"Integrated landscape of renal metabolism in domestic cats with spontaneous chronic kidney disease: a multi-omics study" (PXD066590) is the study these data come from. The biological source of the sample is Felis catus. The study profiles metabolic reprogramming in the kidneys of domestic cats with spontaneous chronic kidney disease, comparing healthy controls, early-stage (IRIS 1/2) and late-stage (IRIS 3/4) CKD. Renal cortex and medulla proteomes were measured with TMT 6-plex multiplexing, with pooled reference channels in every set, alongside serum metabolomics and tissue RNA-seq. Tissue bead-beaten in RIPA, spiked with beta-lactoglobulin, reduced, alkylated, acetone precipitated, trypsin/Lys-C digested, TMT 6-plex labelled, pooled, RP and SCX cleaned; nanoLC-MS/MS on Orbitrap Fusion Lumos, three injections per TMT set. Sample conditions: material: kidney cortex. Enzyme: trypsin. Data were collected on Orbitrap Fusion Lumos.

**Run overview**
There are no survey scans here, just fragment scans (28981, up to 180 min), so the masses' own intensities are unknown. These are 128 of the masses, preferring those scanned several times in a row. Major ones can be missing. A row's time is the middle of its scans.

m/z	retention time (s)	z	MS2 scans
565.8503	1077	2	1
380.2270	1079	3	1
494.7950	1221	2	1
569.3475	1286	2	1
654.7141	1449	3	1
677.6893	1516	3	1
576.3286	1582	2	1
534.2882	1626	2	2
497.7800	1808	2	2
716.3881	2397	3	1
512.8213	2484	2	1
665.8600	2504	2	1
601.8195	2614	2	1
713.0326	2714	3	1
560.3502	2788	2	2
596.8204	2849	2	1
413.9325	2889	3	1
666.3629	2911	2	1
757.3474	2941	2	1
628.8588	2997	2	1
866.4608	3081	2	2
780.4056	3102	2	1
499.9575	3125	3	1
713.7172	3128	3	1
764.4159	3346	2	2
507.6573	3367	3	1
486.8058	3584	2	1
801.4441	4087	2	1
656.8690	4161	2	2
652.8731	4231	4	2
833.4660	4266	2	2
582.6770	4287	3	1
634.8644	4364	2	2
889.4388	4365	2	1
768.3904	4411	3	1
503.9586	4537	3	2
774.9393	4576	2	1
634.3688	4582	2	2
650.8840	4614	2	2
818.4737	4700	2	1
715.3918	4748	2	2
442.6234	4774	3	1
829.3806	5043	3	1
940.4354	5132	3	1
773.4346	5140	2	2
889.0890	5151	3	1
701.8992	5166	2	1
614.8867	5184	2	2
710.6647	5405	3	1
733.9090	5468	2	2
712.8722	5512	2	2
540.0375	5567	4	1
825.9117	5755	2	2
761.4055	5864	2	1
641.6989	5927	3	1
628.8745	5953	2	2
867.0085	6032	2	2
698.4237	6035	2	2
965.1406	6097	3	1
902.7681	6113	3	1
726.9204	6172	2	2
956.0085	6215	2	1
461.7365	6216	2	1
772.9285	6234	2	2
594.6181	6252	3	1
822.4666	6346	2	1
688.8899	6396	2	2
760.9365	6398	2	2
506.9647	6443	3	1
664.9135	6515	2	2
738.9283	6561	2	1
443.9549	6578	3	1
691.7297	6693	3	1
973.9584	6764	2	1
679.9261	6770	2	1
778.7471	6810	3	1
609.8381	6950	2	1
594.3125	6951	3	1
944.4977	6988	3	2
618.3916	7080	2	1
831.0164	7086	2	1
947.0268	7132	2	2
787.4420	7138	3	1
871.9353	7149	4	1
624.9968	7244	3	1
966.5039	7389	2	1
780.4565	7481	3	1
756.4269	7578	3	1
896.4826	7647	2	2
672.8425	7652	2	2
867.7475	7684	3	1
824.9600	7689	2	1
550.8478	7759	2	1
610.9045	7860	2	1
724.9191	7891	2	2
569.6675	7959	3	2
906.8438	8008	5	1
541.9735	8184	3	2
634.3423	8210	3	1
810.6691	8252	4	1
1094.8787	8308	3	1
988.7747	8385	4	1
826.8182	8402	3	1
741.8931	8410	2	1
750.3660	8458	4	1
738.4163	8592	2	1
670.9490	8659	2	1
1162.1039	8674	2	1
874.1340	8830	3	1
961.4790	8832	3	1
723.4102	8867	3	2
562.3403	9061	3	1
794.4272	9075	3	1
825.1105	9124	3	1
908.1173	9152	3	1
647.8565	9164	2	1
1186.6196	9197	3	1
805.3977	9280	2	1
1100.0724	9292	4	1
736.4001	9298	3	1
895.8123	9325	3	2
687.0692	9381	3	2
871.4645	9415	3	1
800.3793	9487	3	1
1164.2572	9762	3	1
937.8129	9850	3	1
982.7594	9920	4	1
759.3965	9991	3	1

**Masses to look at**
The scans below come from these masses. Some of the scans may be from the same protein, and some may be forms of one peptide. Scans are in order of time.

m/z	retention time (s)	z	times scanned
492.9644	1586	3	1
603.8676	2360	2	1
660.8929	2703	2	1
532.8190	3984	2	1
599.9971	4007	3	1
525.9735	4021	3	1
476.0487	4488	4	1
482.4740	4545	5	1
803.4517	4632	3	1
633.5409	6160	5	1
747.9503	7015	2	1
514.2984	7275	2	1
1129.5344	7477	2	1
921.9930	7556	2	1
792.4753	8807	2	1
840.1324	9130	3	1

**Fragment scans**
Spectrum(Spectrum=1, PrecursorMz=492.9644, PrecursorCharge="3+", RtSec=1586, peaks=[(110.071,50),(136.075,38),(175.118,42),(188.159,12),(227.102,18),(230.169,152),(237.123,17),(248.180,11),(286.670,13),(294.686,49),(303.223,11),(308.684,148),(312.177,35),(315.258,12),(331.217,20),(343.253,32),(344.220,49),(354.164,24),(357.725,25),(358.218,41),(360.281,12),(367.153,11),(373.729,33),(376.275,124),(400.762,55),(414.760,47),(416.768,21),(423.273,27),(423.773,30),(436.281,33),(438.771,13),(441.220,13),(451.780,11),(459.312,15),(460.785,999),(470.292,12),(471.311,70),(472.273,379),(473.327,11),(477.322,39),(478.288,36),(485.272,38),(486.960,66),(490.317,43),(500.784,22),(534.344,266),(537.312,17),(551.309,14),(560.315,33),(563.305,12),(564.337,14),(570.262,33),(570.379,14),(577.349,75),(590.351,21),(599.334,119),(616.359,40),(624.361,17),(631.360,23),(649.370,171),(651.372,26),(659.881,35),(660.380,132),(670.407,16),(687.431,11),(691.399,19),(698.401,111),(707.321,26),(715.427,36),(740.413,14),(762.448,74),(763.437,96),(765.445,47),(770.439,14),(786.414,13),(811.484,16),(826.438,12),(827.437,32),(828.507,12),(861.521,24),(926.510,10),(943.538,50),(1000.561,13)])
Explained peaks: 230.17 is cleaved tag | 308.68 is b3++ | 358.22 is b4++ | 376.28 is y1 | 414.76 is b5++ | 459.31 is y2-H2O | 470.29 is b2-NH3 | 472.27 is b6++ | 477.32 is y2 | 486.96 is p-H2O+++ | 500.78 is b7++ | 534.34 is y3 | 551.31 is b8++ | 599.33 is b3-NH3 | 616.36 is b3 | 631.36 is y4-H2O | 649.37 is y4 | 687.43 is a4 | 698.40 is b4-NH3 | 715.43 is b4 | 762.45 is y5 | 811.48 is b5-NH3 | 828.51 is b5 | 861.52 is y6 | 926.51 is b6-NH3 | 943.54 is b6 | 1000.56 is b7
Candidate: (+229.16)-RTEVLDGTK(+229.16), probability 99%
From: Cytochrome b-c1 complex subunit Rieske, mitochondrial (UQCRFS1, A0ABI7W692)

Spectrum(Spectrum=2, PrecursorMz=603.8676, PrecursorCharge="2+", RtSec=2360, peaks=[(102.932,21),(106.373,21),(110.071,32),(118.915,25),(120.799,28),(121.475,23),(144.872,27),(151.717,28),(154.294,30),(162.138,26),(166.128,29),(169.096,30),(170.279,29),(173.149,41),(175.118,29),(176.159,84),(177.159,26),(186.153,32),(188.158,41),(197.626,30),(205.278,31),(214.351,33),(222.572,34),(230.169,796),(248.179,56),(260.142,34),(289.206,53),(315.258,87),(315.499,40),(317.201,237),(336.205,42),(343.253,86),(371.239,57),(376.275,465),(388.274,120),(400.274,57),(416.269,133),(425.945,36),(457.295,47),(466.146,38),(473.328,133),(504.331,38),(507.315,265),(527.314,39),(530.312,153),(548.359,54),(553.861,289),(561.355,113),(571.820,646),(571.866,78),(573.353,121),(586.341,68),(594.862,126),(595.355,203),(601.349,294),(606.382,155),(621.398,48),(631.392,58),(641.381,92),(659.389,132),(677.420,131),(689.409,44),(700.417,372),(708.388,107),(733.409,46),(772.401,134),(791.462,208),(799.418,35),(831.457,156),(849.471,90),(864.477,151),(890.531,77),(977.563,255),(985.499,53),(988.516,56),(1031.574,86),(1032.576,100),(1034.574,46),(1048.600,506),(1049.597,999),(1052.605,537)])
Explained peaks: 230.17 is cleaved tag | 289.21 is a1 | 317.20 is b1 | 376.28 is y1 | 388.27 is a2 | 416.27 is b2 | 507.32 is y2 | 530.31 is b3 | 573.35 is a4 | 594.86 is p-H2O++ | 595.36 is p-NH3++ | 601.35 is b4 | 606.38 is y3 | 677.42 is y4 | 700.42 is b5 | 791.46 is y5 | 831.46 is b6 | 890.53 is y6
Candidate: (+229.16)-SVNAVMK(+229.16), probability 99%
From: T-complex protein 1 subunit delta (CCT4, A0ABI7VRY6)

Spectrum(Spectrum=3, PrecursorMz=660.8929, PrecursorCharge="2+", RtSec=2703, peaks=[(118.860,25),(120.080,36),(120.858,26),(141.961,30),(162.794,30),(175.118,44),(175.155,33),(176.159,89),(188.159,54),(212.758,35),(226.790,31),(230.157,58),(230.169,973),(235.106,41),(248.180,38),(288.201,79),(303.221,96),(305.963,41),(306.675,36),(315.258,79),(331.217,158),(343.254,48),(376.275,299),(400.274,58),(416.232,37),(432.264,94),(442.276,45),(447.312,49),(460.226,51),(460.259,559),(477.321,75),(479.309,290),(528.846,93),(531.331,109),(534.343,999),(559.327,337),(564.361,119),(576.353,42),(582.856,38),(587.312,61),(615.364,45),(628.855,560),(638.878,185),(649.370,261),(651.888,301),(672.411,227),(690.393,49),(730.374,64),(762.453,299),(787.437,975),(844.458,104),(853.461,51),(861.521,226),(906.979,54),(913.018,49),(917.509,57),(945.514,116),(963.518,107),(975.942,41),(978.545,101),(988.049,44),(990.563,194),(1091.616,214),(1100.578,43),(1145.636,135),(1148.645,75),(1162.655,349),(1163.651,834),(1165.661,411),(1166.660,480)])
Compared with scan 1, the neutral mass is about 156.10 Da lighter. Recurring here: scan 1's y1, y2, y3, y4, y5 and y6. Shifted by that mass: that scan's b3 to 460.26 (b2 here), b4 to 559.33 (b3 here), b5 to 672.41 (b4 here), b6 to 787.44 (b5 here), b7 to 844.46 (b6 here).
Explained peaks: 230.17 is cleaved tag | 303.22 is a1 | 331.22 is b1 | 376.28 is y1 | 432.26 is a2 | 460.26 is b2 | 477.32 is y2 | 531.33 is a3 | 534.34 is y3 | 559.33 is b3 | 649.37 is y4 | 651.89 is p-H2O++ | 672.41 is b4 | 762.45 is y5 | 787.44 is b5 | 844.46 is b6 | 861.52 is y6 | 917.51 is a7 | 945.51 is b7 | 990.56 is y7
Candidate: (+229.16)-TEVLDGTK(+229.16), probability 99%
From: Cytochrome b-c1 complex subunit Rieske, mitochondrial (UQCRFS1, A0ABI7W692)

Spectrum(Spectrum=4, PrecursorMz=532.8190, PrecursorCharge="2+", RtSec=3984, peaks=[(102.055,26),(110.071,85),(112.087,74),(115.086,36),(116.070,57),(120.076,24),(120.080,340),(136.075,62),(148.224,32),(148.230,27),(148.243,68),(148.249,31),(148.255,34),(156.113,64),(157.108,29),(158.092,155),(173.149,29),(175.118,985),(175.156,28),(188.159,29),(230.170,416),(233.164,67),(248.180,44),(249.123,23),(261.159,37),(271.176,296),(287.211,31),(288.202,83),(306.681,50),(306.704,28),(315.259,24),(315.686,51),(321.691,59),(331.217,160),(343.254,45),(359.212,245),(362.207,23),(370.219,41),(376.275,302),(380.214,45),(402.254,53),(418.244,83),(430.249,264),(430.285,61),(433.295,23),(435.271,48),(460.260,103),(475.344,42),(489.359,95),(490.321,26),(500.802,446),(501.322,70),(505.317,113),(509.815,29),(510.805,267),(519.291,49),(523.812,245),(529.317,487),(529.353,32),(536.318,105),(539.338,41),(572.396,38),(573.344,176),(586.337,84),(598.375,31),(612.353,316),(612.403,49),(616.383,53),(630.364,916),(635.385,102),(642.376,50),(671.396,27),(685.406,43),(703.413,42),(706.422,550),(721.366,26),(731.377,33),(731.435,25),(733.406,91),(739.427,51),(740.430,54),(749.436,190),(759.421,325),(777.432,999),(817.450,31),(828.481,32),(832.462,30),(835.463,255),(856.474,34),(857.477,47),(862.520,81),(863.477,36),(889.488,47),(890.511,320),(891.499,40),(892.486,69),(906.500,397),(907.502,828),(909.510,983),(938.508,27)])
Explained peaks: 102.06 is immonium E | 112.09 is immonium R-NH3 | 120.08 is immonium F | 157.11 is y1-H2O | 158.09 is y1-NH3 | 175.12 is y1 | 230.17 is cleaved tag | 233.16 is internal FL-CO | 249.12 is internal TF | 261.16 is internal FL | 271.18 is y2-NH3 | 288.20 is y2 | 331.22 is a1 | 359.21 is b1 | 362.21 is internal TFL | 402.25 is a2 | 418.24 is y3-NH3 | 430.25 is b2 | 435.27 is y3 | 501.32 is a3 | 519.29 is y4-NH3 | 523.81 is p-H2O++ | 529.32 is b3 | 536.32 is y4 | 612.35 is b4-H2O | 630.36 is b4 | 635.39 is y5 | 706.42 is y6 | 749.44 is a5 | 759.42 is b5-H2O | 777.43 is b5 | 862.52 is a6 | 890.51 is b6
Candidate: (+229.16)-EAVTFLR, probability 99%
From: Dihydrolipoyllysine-residue succinyltransferase component of 2-oxoglutarate dehydrogenase complex, mitochondrial (DLST, A0ABI8ACZ6)

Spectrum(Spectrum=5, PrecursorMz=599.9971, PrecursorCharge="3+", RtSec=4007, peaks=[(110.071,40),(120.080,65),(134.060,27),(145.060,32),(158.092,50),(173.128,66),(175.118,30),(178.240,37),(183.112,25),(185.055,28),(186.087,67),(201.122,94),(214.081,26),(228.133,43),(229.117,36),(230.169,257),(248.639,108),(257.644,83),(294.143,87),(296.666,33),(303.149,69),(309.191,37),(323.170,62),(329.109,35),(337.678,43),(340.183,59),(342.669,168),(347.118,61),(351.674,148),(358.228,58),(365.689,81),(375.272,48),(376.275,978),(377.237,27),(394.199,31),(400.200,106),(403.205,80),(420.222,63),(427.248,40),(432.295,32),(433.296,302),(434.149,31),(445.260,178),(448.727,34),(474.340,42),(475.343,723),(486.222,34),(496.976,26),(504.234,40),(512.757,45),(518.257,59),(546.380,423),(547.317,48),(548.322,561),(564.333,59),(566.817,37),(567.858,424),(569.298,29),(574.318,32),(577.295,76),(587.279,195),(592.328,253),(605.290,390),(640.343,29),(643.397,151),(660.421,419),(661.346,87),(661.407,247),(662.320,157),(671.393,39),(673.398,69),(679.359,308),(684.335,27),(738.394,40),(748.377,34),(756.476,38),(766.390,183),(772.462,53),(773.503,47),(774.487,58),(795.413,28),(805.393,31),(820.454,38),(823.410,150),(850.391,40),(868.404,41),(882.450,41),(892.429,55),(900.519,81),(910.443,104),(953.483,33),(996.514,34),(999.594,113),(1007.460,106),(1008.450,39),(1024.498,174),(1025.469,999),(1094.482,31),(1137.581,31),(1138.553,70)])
Explained peaks: 120.08 is immonium F | 145.06 is internal SG | 158.09 is internal NA-CO | 186.09 is internal NA | 201.12 is internal DL-CO | 228.13 is internal LN | 229.12 is internal DL | 230.17 is cleaved tag | 347.12 is internal SGSD | 376.28 is y1 | 427.25 is b2-H2O | 445.26 is b2 | 475.34 is y2 | 546.38 is y3 | 564.33 is a3 | 574.32 is b3-H2O | 592.33 is b3 | 643.40 is y4-NH3 | 660.42 is y4 | 661.35 is b4-H2O | 679.36 is b4 | 738.39 is a5 | 748.38 is b5-H2O | 756.48 is y5-NH3 | 766.39 is b5 | 773.50 is y5 | 795.41 is a6 | 823.41 is b6 | 882.45 is a7 | 892.43 is b7-H2O | 910.44 is b7 | 1007.46 is b8-H2O | 1008.45 is b8-NH3 | 1025.47 is b8 | 1138.55 is b9
Candidate: (+229.16)-NTFSSGSDLNAVK(+229.16), probability 99%
From: Ethylmalonyl-CoA decarboxylase (ECHDC1, A0ABI7XGP5)

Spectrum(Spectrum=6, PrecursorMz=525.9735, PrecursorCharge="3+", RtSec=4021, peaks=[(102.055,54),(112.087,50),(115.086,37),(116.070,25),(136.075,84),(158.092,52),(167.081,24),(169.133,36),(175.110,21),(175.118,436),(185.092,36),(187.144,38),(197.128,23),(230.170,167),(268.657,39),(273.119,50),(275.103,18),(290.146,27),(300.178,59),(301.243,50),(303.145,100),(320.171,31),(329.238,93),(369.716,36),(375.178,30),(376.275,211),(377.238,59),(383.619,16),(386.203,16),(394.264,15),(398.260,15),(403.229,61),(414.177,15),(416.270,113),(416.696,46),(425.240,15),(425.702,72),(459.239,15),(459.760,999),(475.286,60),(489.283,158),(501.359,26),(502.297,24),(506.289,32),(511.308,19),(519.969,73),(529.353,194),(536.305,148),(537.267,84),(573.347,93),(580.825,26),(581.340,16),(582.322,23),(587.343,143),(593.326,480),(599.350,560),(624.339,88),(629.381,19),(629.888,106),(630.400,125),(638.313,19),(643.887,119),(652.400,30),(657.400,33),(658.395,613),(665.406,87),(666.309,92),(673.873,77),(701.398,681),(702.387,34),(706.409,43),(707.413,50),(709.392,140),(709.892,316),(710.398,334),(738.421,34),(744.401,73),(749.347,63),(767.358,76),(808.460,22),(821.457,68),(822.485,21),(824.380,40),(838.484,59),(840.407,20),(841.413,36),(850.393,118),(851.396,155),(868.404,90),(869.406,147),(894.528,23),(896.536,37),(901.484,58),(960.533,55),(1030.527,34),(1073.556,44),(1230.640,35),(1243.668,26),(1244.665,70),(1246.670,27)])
Explained peaks: 102.06 is immonium E | 112.09 is immonium R-NH3 | 136.08 is immonium Y | 158.09 is y1-NH3 | 169.13 is internal PV-CO | 175.12 is y1 | 197.13 is internal PV | 230.17 is cleaved tag | 273.12 is y2-NH3 | 290.15 is y2 | 300.18 is y5++ | 301.24 is a1 | 320.17 is internal YR | 329.24 is b1 | 369.72 is y6-NH3++ | 386.20 is y3-NH3 | 398.26 is b2-H2O | 403.23 is y3 | 416.27 is b2 | 425.24 is internal PVID | 459.76 is y7++ | 489.28 is b6++ | 501.36 is a3 | 502.30 is y4 | 519.97 is p-H2O+++ | 529.35 is b3 | 580.83 is y9++ | 581.34 is y5-H2O | 582.32 is y5-NH3 | 587.34 is b8++ | 599.35 is y5 | 624.34 is y10++ | 630.40 is a4 | 643.89 is b9++ | 658.40 is b4 | 701.40 is b10++ | 738.42 is y6-NH3 | 821.46 is b5 | 901.48 is y7-NH3 | 960.53 is b6-NH3 | 1030.53 is y8-NH3 | 1230.64 is y10-NH3
Candidate: (+229.16)-VSLEYRPVIDR, probability 99%
From: Succinate dehydrogenase [ubiquinone] flavoprotein subunit, mitochondrial (SDHA, A0ABI7VTC6)

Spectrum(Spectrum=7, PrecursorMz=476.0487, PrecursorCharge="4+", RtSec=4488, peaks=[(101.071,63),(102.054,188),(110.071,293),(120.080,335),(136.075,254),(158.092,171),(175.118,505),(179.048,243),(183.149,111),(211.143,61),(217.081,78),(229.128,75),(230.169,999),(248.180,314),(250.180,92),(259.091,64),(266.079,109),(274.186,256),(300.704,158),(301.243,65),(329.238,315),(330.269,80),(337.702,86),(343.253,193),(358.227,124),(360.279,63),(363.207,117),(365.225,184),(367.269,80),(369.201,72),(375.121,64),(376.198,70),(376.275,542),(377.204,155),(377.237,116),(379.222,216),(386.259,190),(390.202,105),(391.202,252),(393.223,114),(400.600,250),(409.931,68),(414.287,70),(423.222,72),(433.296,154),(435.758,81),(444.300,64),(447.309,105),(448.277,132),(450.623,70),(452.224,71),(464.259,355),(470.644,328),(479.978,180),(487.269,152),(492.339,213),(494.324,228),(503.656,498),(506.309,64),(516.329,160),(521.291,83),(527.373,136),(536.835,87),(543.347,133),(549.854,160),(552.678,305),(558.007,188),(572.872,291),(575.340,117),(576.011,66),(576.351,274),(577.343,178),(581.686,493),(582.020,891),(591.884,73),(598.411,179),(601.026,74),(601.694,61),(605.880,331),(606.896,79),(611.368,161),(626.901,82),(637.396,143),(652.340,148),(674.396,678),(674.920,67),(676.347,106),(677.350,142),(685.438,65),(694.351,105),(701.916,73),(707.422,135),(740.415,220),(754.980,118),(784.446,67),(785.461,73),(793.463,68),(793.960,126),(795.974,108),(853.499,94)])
Explained peaks: 102.05 is immonium E | 120.08 is immonium F | 158.09 is y1-NH3 | 175.12 is y1 | 229.13 is y2-NH3 | 230.17 is cleaved tag | 250.18 is b2++ | 337.70 is y6++ | 343.25 is b1 | 376.20 is y3-NH3 | 379.22 is b4++ | 393.22 is y3 | 409.93 is b6+++ | 464.26 is y4 | 479.98 is b8+++ | 503.66 is b9+++ | 516.33 is y7++ | 552.68 is b10+++ | 572.87 is y8++ | 577.34 is y5 | 605.88 is b6-NH3++ | 611.37 is b3-NH3 | 637.40 is y9++ | 674.40 is y6 | 701.92 is y10++ | 740.42 is b4-NH3 | 754.98 is b9++ | 853.50 is b5-NH3
Candidate: (+229.16)-LREELK(+229.16)PIAFAR, probability 99%
From: Dihydrolipoamide acetyltransferase component of pyruvate dehydrogenase complex (DBT, A0ABI7YYP4)

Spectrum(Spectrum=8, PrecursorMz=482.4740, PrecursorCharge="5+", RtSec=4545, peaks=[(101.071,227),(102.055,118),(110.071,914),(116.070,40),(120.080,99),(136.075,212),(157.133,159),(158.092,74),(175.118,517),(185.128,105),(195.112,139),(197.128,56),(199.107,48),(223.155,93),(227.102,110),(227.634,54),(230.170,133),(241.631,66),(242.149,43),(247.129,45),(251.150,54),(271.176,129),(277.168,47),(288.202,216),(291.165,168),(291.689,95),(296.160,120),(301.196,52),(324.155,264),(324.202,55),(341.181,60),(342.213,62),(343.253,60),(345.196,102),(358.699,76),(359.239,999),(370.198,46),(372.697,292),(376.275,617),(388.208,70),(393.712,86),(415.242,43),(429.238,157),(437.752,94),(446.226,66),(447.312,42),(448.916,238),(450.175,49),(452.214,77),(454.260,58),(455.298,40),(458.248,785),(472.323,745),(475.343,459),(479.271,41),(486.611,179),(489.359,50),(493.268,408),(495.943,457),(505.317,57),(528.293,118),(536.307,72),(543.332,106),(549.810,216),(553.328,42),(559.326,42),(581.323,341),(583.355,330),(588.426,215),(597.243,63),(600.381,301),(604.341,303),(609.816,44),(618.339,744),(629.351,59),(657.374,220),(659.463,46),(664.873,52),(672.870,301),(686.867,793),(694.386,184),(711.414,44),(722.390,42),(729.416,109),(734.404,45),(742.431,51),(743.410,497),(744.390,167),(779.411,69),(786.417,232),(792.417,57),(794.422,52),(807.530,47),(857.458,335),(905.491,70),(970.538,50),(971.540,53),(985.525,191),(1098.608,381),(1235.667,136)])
Explained peaks: 101.07 is immonium Q | 102.06 is immonium E | 110.07 is immonium H | 136.08 is immonium Y | 157.13 is internal LA-CO | 158.09 is y1-NH3 | 175.12 is y1 | 185.13 is internal LA | 195.11 is internal PP | 199.11 is internal PE-CO | 223.16 is internal LH-CO | 227.10 is internal PE | 230.17 is cleaved tag | 241.63 is b2++ | 242.15 is internal LQ | 251.15 is internal LH | 271.18 is y2-NH3 | 288.20 is y2 | 291.17 is b3++ | 324.16 is internal PPE | 342.21 is y3-NH3 | 345.20 is b1 | 359.24 is y3 | 372.70 is b4++ | 388.21 is internal LHH | 429.24 is b5++ | 452.21 is internal PPEQ | 454.26 is a2 | 455.30 is y4-NH3 | 458.25 is b9+++ | 472.32 is y4 | 493.27 is b6++ | 495.94 is b10+++ | 528.29 is b11+++ | 549.81 is b7++ | 553.33 is a3 | 581.32 is b3 | 583.36 is y5-NH3 | 600.38 is y5 | 618.34 is b8++ | 686.87 is b9++ | 711.41 is y6-H2O | 734.40 is b10-H2O++ | 743.41 is b10++ | 744.39 is b4 | 985.53 is b6 | 1098.61 is b7 | 1235.67 is b8
Candidate: (+229.16)-DHVYLQLHHLPPEQLAIR, probability 99%
From: Succinate dehydrogenase [ubiquinone] flavoprotein subunit, mitochondrial (SDHA, A0ABI7VTC6)

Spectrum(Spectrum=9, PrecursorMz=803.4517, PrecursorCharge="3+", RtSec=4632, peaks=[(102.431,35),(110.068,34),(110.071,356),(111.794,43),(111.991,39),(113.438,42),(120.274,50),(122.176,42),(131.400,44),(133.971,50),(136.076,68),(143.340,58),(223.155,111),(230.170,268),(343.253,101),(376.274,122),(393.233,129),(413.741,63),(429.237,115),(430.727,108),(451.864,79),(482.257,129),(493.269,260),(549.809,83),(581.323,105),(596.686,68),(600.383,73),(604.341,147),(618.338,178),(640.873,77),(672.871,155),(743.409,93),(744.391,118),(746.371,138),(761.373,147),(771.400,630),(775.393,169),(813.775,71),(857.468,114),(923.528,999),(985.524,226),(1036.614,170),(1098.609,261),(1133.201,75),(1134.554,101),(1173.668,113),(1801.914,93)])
The same neutral mass as scan 8, at another charge. Recurring here: that scan's b5++, b6, b6++, b7, b7++, b8++, b10++ and y5.
Explained peaks: 110.07 is immonium H | 136.08 is immonium Y | 230.17 is cleaved tag | 413.74 is y7++ | 429.24 is b5++ | 482.26 is b2 | 493.27 is b6++ | 549.81 is b7++ | 581.32 is b3 | 600.38 is y5 | 618.34 is b8++ | 743.41 is b10++ | 744.39 is b4 | 857.47 is b5 | 923.53 is y8 | 985.52 is b6 | 1036.61 is y9 | 1098.61 is b7 | 1173.67 is y10
Candidate: (+229.16)-DHVYLQLHHLPPEQLAIR, probability 99%
From: Succinate dehydrogenase [ubiquinone] flavoprotein subunit, mitochondrial (SDHA, A0ABI7VTC6)

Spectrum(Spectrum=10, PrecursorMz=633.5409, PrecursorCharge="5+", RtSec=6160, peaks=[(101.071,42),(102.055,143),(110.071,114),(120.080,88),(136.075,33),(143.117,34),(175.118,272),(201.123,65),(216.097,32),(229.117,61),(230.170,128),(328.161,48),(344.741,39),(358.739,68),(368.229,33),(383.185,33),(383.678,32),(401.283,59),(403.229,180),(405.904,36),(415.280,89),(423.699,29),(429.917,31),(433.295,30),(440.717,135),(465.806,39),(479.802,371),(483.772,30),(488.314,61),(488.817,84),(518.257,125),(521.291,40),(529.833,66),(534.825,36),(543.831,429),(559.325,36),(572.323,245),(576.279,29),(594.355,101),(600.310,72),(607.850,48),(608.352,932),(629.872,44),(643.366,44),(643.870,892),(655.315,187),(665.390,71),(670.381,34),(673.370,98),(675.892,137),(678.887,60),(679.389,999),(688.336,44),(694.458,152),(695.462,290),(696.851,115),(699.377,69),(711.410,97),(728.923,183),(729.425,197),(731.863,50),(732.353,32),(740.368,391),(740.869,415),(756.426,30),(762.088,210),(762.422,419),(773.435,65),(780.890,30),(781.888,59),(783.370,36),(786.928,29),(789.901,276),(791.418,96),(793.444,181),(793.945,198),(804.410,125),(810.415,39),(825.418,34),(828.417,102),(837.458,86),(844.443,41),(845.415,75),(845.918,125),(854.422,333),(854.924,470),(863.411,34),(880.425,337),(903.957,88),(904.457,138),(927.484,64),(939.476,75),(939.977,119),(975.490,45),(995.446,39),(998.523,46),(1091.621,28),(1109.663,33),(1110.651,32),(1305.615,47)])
Explained peaks: 101.07 is immonium Q | 102.06 is immonium E | 110.07 is immonium H | 175.12 is y1 | 201.12 is internal VE-CO | 216.10 is internal SQ | 229.12 is internal VE | 230.17 is cleaved tag | 328.16 is y5++ | 358.74 is b2++ | 383.19 is y6-H2O++ | 383.68 is y6-NH3++ | 403.23 is y3 | 415.28 is b3++ | 440.72 is y7++ | 479.80 is b4++ | 518.26 is y4 | 534.83 is b5-H2O++ | 543.83 is b5++ | 576.28 is y9++ | 608.35 is b6++ | 643.87 is b7++ | 655.32 is y5 | 670.38 is b8-H2O++ | 679.39 is b8++ | 688.34 is y11-NH3++ | 696.85 is y11++ | 728.92 is b9++ | 729.43 is b9++ iso1 | 740.37 is y12++ | 740.87 is y12++ iso1 | 762.09 is b16+++ | 762.42 is b16+++ iso1 | 780.89 is y13-H2O++ | 783.37 is y6 | 789.90 is y13++ | 793.44 is b10++ | 793.95 is b10++ iso1 | 845.42 is y14-H2O++ | 845.92 is y14-H2O++ iso1 | 854.42 is y14++ | 854.92 is y14++ iso1 | 880.43 is y7 | 903.96 is y15++ | 904.46 is y15++ iso1 | 939.48 is y16++ | 939.98 is y16++ iso1 | 995.45 is y8
Candidate: (+229.16)-K(+229.16)EIEQEAAVEVSQLRDPQHDLDR, probability 99%
From: Cytochrome b-c1 complex subunit Rieske, mitochondrial (UQCRFS1, A0ABI7W692)

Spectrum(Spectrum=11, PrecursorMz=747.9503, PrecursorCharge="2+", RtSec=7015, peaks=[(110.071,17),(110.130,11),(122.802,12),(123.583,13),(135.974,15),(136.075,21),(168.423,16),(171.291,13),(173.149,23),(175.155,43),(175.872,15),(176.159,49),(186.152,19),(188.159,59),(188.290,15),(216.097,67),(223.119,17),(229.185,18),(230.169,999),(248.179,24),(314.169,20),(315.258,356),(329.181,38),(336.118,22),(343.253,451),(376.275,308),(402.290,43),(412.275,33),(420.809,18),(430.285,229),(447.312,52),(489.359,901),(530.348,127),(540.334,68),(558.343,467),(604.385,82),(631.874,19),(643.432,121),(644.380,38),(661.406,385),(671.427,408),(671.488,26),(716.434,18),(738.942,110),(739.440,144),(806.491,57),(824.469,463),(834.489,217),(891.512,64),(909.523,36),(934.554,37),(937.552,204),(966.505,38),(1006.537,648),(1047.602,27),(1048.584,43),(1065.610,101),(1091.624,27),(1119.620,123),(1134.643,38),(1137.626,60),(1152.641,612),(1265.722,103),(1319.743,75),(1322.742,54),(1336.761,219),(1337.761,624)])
Explained peaks: 136.08 is immonium Y | 216.10 is internal SQ | 230.17 is cleaved tag | 315.26 is a1 | 329.18 is internal SQL | 336.12 is internal YGD | 343.25 is b1 | 376.28 is y1 | 402.29 is a2 | 412.28 is b2-H2O | 430.29 is b2 | 489.36 is y2 | 530.35 is a3 | 540.33 is b3-H2O | 558.34 is b3 | 604.39 is y3 | 643.43 is a4 | 644.38 is y4-NH3 | 661.41 is y4 | 671.43 is b4 | 738.94 is p-H2O++ | 739.44 is p-NH3++ | 806.49 is a5 | 824.47 is y5 | 834.49 is b5 | 891.51 is b6 | 937.55 is y6 | 1006.54 is b7 | 1047.60 is y7-H2O | 1048.58 is y7-NH3 | 1065.61 is y7 | 1091.62 is a8 | 1119.62 is b8 | 1152.64 is y8
Candidate: (+229.16)-ISQLYGDLK(+229.16), probability 99%
From: Succinate dehydrogenase [ubiquinone] flavoprotein subunit, mitochondrial (SDHA, A0ABI7VTC6)

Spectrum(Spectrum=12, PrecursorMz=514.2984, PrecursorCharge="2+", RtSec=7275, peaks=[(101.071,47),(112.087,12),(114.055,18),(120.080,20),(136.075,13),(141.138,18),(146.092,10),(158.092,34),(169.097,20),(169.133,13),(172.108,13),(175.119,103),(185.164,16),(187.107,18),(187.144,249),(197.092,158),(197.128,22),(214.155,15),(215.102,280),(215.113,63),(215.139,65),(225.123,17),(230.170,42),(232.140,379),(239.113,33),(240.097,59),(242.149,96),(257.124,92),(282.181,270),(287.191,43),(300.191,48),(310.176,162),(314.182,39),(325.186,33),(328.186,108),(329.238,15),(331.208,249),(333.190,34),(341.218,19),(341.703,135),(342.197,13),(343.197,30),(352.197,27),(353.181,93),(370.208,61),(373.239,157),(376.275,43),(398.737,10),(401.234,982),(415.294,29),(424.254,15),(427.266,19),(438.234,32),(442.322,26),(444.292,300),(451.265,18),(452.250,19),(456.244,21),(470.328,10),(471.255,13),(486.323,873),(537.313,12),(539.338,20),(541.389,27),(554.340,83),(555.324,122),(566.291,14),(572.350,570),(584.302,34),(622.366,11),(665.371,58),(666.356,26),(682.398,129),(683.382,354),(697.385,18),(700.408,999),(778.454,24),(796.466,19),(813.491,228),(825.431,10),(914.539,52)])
Explained peaks: 101.07 is immonium Q | 112.09 is immonium R-NH3 | 114.06 is b1 | 158.09 is y1-NH3 | 175.12 is y1 | 187.11 is a2 | 187.14 is internal TL-CO | 197.09 is b2-H2O | 197.13 is internal TL-H2O | 214.16 is internal LQ-CO | 215.10 is b2 | 215.11 is y2-NH3 | 215.14 is internal TL | 232.14 is y2 | 242.15 is internal LQ | 257.12 is internal QQ | 300.19 is a3 | 310.18 is b3-H2O | 314.18 is y3-NH3 | 325.19 is internal TLQ-H2O | 328.19 is b3 | 331.21 is y3 | 341.22 is internal QLV | 342.20 is y6-NH3++ | 343.20 is internal TLQ | 370.21 is internal LQQ | 398.74 is y7-NH3++ | 427.27 is y4-NH3 | 438.23 is b4-H2O | 444.29 is y4 | 456.24 is b4 | 471.26 is internal TLQQ | 555.32 is y5-NH3 | 566.29 is b5-H2O | 572.35 is y5 | 584.30 is b5 | 683.38 is y6-NH3 | 697.39 is b6 | 700.41 is y6 | 813.49 is y7 | 914.54 is y8
Candidate: (+42.01)-ATLQQLVGR, probability 99%
From: Fatty acid binding protein 5 (A0ABI7W789)

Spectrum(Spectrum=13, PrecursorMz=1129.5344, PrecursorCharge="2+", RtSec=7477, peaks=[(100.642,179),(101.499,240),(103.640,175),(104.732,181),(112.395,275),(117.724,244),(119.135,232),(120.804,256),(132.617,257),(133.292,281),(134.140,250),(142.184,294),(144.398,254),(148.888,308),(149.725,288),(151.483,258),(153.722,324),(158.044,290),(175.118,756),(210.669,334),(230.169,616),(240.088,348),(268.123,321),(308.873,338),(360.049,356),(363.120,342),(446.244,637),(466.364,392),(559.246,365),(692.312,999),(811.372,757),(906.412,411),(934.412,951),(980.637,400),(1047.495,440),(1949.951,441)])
Explained peaks: 175.12 is y1 | 230.17 is cleaved tag | 446.24 is b2 | 692.31 is b4 | 811.37 is y6 | 906.41 is a6 | 934.41 is b6 | 1047.50 is b7
Candidate: (+229.16)-TDMDNQIVVSDYVQMDR, probability 90%
From: T-complex protein 1 subunit delta (CCT4, A0ABI7VRY6)

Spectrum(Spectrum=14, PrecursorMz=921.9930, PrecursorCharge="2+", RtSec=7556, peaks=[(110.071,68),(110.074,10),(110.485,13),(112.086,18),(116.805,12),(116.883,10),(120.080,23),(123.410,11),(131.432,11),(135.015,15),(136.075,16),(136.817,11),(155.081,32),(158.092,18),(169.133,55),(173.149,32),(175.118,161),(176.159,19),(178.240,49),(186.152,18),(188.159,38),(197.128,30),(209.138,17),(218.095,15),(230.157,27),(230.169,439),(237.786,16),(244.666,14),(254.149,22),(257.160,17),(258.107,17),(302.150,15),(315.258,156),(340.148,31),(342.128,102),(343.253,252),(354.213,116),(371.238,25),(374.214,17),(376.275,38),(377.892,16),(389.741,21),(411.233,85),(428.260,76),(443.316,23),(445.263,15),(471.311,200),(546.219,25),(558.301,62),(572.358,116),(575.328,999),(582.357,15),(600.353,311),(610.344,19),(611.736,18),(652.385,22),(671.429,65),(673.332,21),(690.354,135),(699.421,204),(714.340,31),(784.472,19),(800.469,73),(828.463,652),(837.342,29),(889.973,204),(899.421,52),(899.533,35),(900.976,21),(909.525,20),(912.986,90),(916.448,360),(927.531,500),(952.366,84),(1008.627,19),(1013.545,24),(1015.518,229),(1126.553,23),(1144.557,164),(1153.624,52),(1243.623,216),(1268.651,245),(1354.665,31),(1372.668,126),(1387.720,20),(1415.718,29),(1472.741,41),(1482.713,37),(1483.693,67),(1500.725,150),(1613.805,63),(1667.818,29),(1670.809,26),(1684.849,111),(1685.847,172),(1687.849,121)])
Explained peaks: 112.09 is immonium R-NH3 | 120.08 is immonium F | 155.08 is internal GP | 158.09 is y1-NH3 | 169.13 is internal VP-CO | 175.12 is y1 | 197.13 is internal VP | 230.17 is cleaved tag | 254.15 is internal GPV | 257.16 is y2-NH3 | 258.11 is internal QE | 302.15 is internal FGP | 315.26 is a1 | 342.13 is internal PED | 343.25 is b1 | 354.21 is y3-NH3 | 371.24 is y3 | 411.23 is y4-NH3 | 428.26 is y4 | 443.32 is a2 | 471.31 is b2 | 546.22 is internal PEDFG | 558.30 is y5-NH3 | 572.36 is a3 | 575.33 is y5 | 600.35 is b3 | 671.43 is a4 | 673.33 is y6-NH3 | 690.35 is y6 | 699.42 is b4 | 800.47 is a5 | 828.46 is b5 | 899.42 is y8-NH3 | 899.53 is a6 | 909.53 is b6-H2O | 912.99 is p-H2O++ | 916.45 is y8 | 927.53 is b6 | 1015.52 is y9 | 1126.55 is y10-H2O | 1144.56 is y10 | 1153.62 is b8 | 1243.62 is y11 | 1268.65 is b9 | 1354.67 is y12-H2O | 1372.67 is y12 | 1387.72 is a10 | 1415.72 is b10 | 1472.74 is b11 | 1482.71 is y13-H2O | 1483.69 is y13-NH3 | 1500.73 is y13
Candidate: (+229.16)-LQEVEVPEDFGPVR, probability 99%
From: EMAP like 2 (EML2, A0ABI8AKQ9)

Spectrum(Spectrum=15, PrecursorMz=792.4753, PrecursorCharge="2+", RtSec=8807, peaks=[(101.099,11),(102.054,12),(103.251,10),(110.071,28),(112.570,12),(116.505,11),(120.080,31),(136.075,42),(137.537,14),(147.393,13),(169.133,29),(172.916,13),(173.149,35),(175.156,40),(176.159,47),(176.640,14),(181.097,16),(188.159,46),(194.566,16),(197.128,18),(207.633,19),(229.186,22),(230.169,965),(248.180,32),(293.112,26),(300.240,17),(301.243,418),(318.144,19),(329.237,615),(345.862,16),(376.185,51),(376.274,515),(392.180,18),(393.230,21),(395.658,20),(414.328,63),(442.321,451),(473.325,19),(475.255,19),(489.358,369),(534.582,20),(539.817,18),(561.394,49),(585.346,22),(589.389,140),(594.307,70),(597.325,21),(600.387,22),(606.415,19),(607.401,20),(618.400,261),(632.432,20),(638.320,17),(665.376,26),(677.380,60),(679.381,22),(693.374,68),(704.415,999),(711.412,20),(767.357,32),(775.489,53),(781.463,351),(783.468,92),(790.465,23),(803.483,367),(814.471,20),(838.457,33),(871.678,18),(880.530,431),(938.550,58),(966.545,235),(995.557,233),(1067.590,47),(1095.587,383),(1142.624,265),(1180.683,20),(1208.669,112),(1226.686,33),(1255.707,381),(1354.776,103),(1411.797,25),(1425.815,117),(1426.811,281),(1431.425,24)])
Explained peaks: 102.05 is immonium E | 120.08 is immonium F | 136.08 is immonium Y | 230.17 is cleaved tag | 293.11 is internal YE | 301.24 is a1 | 329.24 is b1 | 376.19 is internal LFD | 376.27 is y1 | 392.18 is internal VYE | 414.33 is a2 | 442.32 is b2 | 475.26 is internal LFDV | 489.36 is y2 | 561.39 is a3 | 589.39 is b3 | 600.39 is y3-H2O | 618.40 is y3 | 704.42 is b4 | 775.49 is a5 | 781.46 is y4 | 783.47 is p-H2O++ | 803.48 is b5 | 880.53 is y5 | 938.55 is a6 | 966.55 is b6 | 995.56 is y6 | 1067.59 is a7 | 1095.59 is b7 | 1142.62 is y7 | 1180.68 is a8 | 1208.67 is b8 | 1255.71 is y8
Candidate: (+229.16)-VLFDVYEIK(+229.16), probability 99%
From: Annexin (ANXA11, A0ABI7Z3U0)

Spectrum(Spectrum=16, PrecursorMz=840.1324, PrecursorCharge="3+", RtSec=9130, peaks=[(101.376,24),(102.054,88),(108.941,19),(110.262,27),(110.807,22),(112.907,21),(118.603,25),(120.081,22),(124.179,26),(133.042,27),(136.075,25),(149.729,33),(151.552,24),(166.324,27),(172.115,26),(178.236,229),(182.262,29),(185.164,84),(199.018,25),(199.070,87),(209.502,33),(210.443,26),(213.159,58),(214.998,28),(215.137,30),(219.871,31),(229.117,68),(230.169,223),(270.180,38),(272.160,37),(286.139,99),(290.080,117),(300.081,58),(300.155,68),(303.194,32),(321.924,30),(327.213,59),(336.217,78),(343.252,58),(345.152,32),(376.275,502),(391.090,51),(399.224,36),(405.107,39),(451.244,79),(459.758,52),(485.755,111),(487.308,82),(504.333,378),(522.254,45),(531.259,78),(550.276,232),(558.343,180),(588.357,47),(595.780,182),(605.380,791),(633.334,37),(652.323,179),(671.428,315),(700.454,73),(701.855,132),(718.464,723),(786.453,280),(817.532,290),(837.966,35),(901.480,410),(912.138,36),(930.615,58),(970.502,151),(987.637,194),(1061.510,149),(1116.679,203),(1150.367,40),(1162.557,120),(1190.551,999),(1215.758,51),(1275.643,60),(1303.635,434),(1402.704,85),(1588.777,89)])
Explained peaks: 102.05 is immonium E | 133.04 is immonium C(cam) | 185.16 is internal LV-CO | 213.16 is internal LV | 215.14 is internal TI | 229.12 is internal ID | 230.17 is cleaved tag | 270.18 is internal GLV | 272.16 is internal GTI | 286.14 is internal VEG | 290.08 is internal C(+57.02)E | 300.16 is internal EGL | 303.19 is y3++ | 343.25 is b1 | 376.28 is y1 | 391.09 is internal DDC(+57.02) | 399.22 is internal LVEG | 405.11 is internal DC(+57.02)E | 487.31 is y2-NH3 | 504.33 is y2 | 558.34 is b4 | 588.36 is y3-NH3 | 605.38 is y3 | 671.43 is b5 | 700.45 is y4-H2O | 718.46 is y4 | 786.45 is b6 | 817.53 is y5 | 901.48 is b7 | 930.62 is y6 | 987.64 is y7 | 1061.51 is b8 | 1116.68 is y8 | 1162.56 is a9 | 1190.55 is b9 | 1215.76 is y9 | 1275.64 is a10 | 1303.64 is b10 | 1402.70 is b11 | 1588.78 is b13
Candidate: (+229.16)-LGGTIDDC(+57.02)ELVEGLVLTQK(+229.16), probability 99%
From: T-complex protein 1 subunit delta (CCT4, A0ABI7VRY6)

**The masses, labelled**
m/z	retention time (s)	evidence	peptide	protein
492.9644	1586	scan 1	(+229.16)-RTEVLDGTK(+229.16)	UQCRFS1
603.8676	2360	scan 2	(+229.16)-SVNAVMK(+229.16)	CCT4
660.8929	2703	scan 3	(+229.16)-TEVLDGTK(+229.16)	UQCRFS1
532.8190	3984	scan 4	(+229.16)-EAVTFLR	DLST
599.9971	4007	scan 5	(+229.16)-NTFSSGSDLNAVK(+229.16)	ECHDC1
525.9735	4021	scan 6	(+229.16)-VSLEYRPVIDR	SDHA
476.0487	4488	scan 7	(+229.16)-LREELK(+229.16)PIAFAR	DBT
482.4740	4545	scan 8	(+229.16)-DHVYLQLHHLPPEQLAIR	SDHA
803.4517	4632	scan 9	(+229.16)-DHVYLQLHHLPPEQLAIR	SDHA
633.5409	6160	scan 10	(+229.16)-K(+229.16)EIEQEAAVEVSQLRDPQHDLDR	UQCRFS1
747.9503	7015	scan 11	(+229.16)-ISQLYGDLK(+229.16)	SDHA
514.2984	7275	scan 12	(+42.01)-ATLQQLVGR	Fatty acid binding protein 5 (A0ABI7W789)
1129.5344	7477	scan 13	(+229.16)-TDMDNQIVVSDYVQMDR	CCT4
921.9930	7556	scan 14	(+229.16)-LQEVEVPEDFGPVR	EML2
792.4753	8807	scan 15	(+229.16)-VLFDVYEIK(+229.16)	ANXA11
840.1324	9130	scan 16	(+229.16)-LGGTIDDC(+57.02)ELVEGLVLTQK(+229.16)	CCT4

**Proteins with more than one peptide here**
- Scans 1, 3 and 10: 3 peptides of Cytochrome b-c1 complex subunit Rieske, mitochondrial (UQCRFS1, A0ABI7W692). These scans cover residues 93-101 and 182-204 of its 274 residues.
- Scans 2, 13 and 16: 3 peptides of T-complex protein 1 subunit delta (CCT4, A0ABI7VRY6). These scans cover residues 276-282, 303-321 and 347-363 of its 628 residues.
- Scans 6, 8, 9 and 11: 3 peptides of Succinate dehydrogenase [ubiquinone] flavoprotein subunit, mitochondrial (SDHA, A0ABI7VTC6). These scans cover residues 374-391, 551-559 and 649-659 of its 676 residues.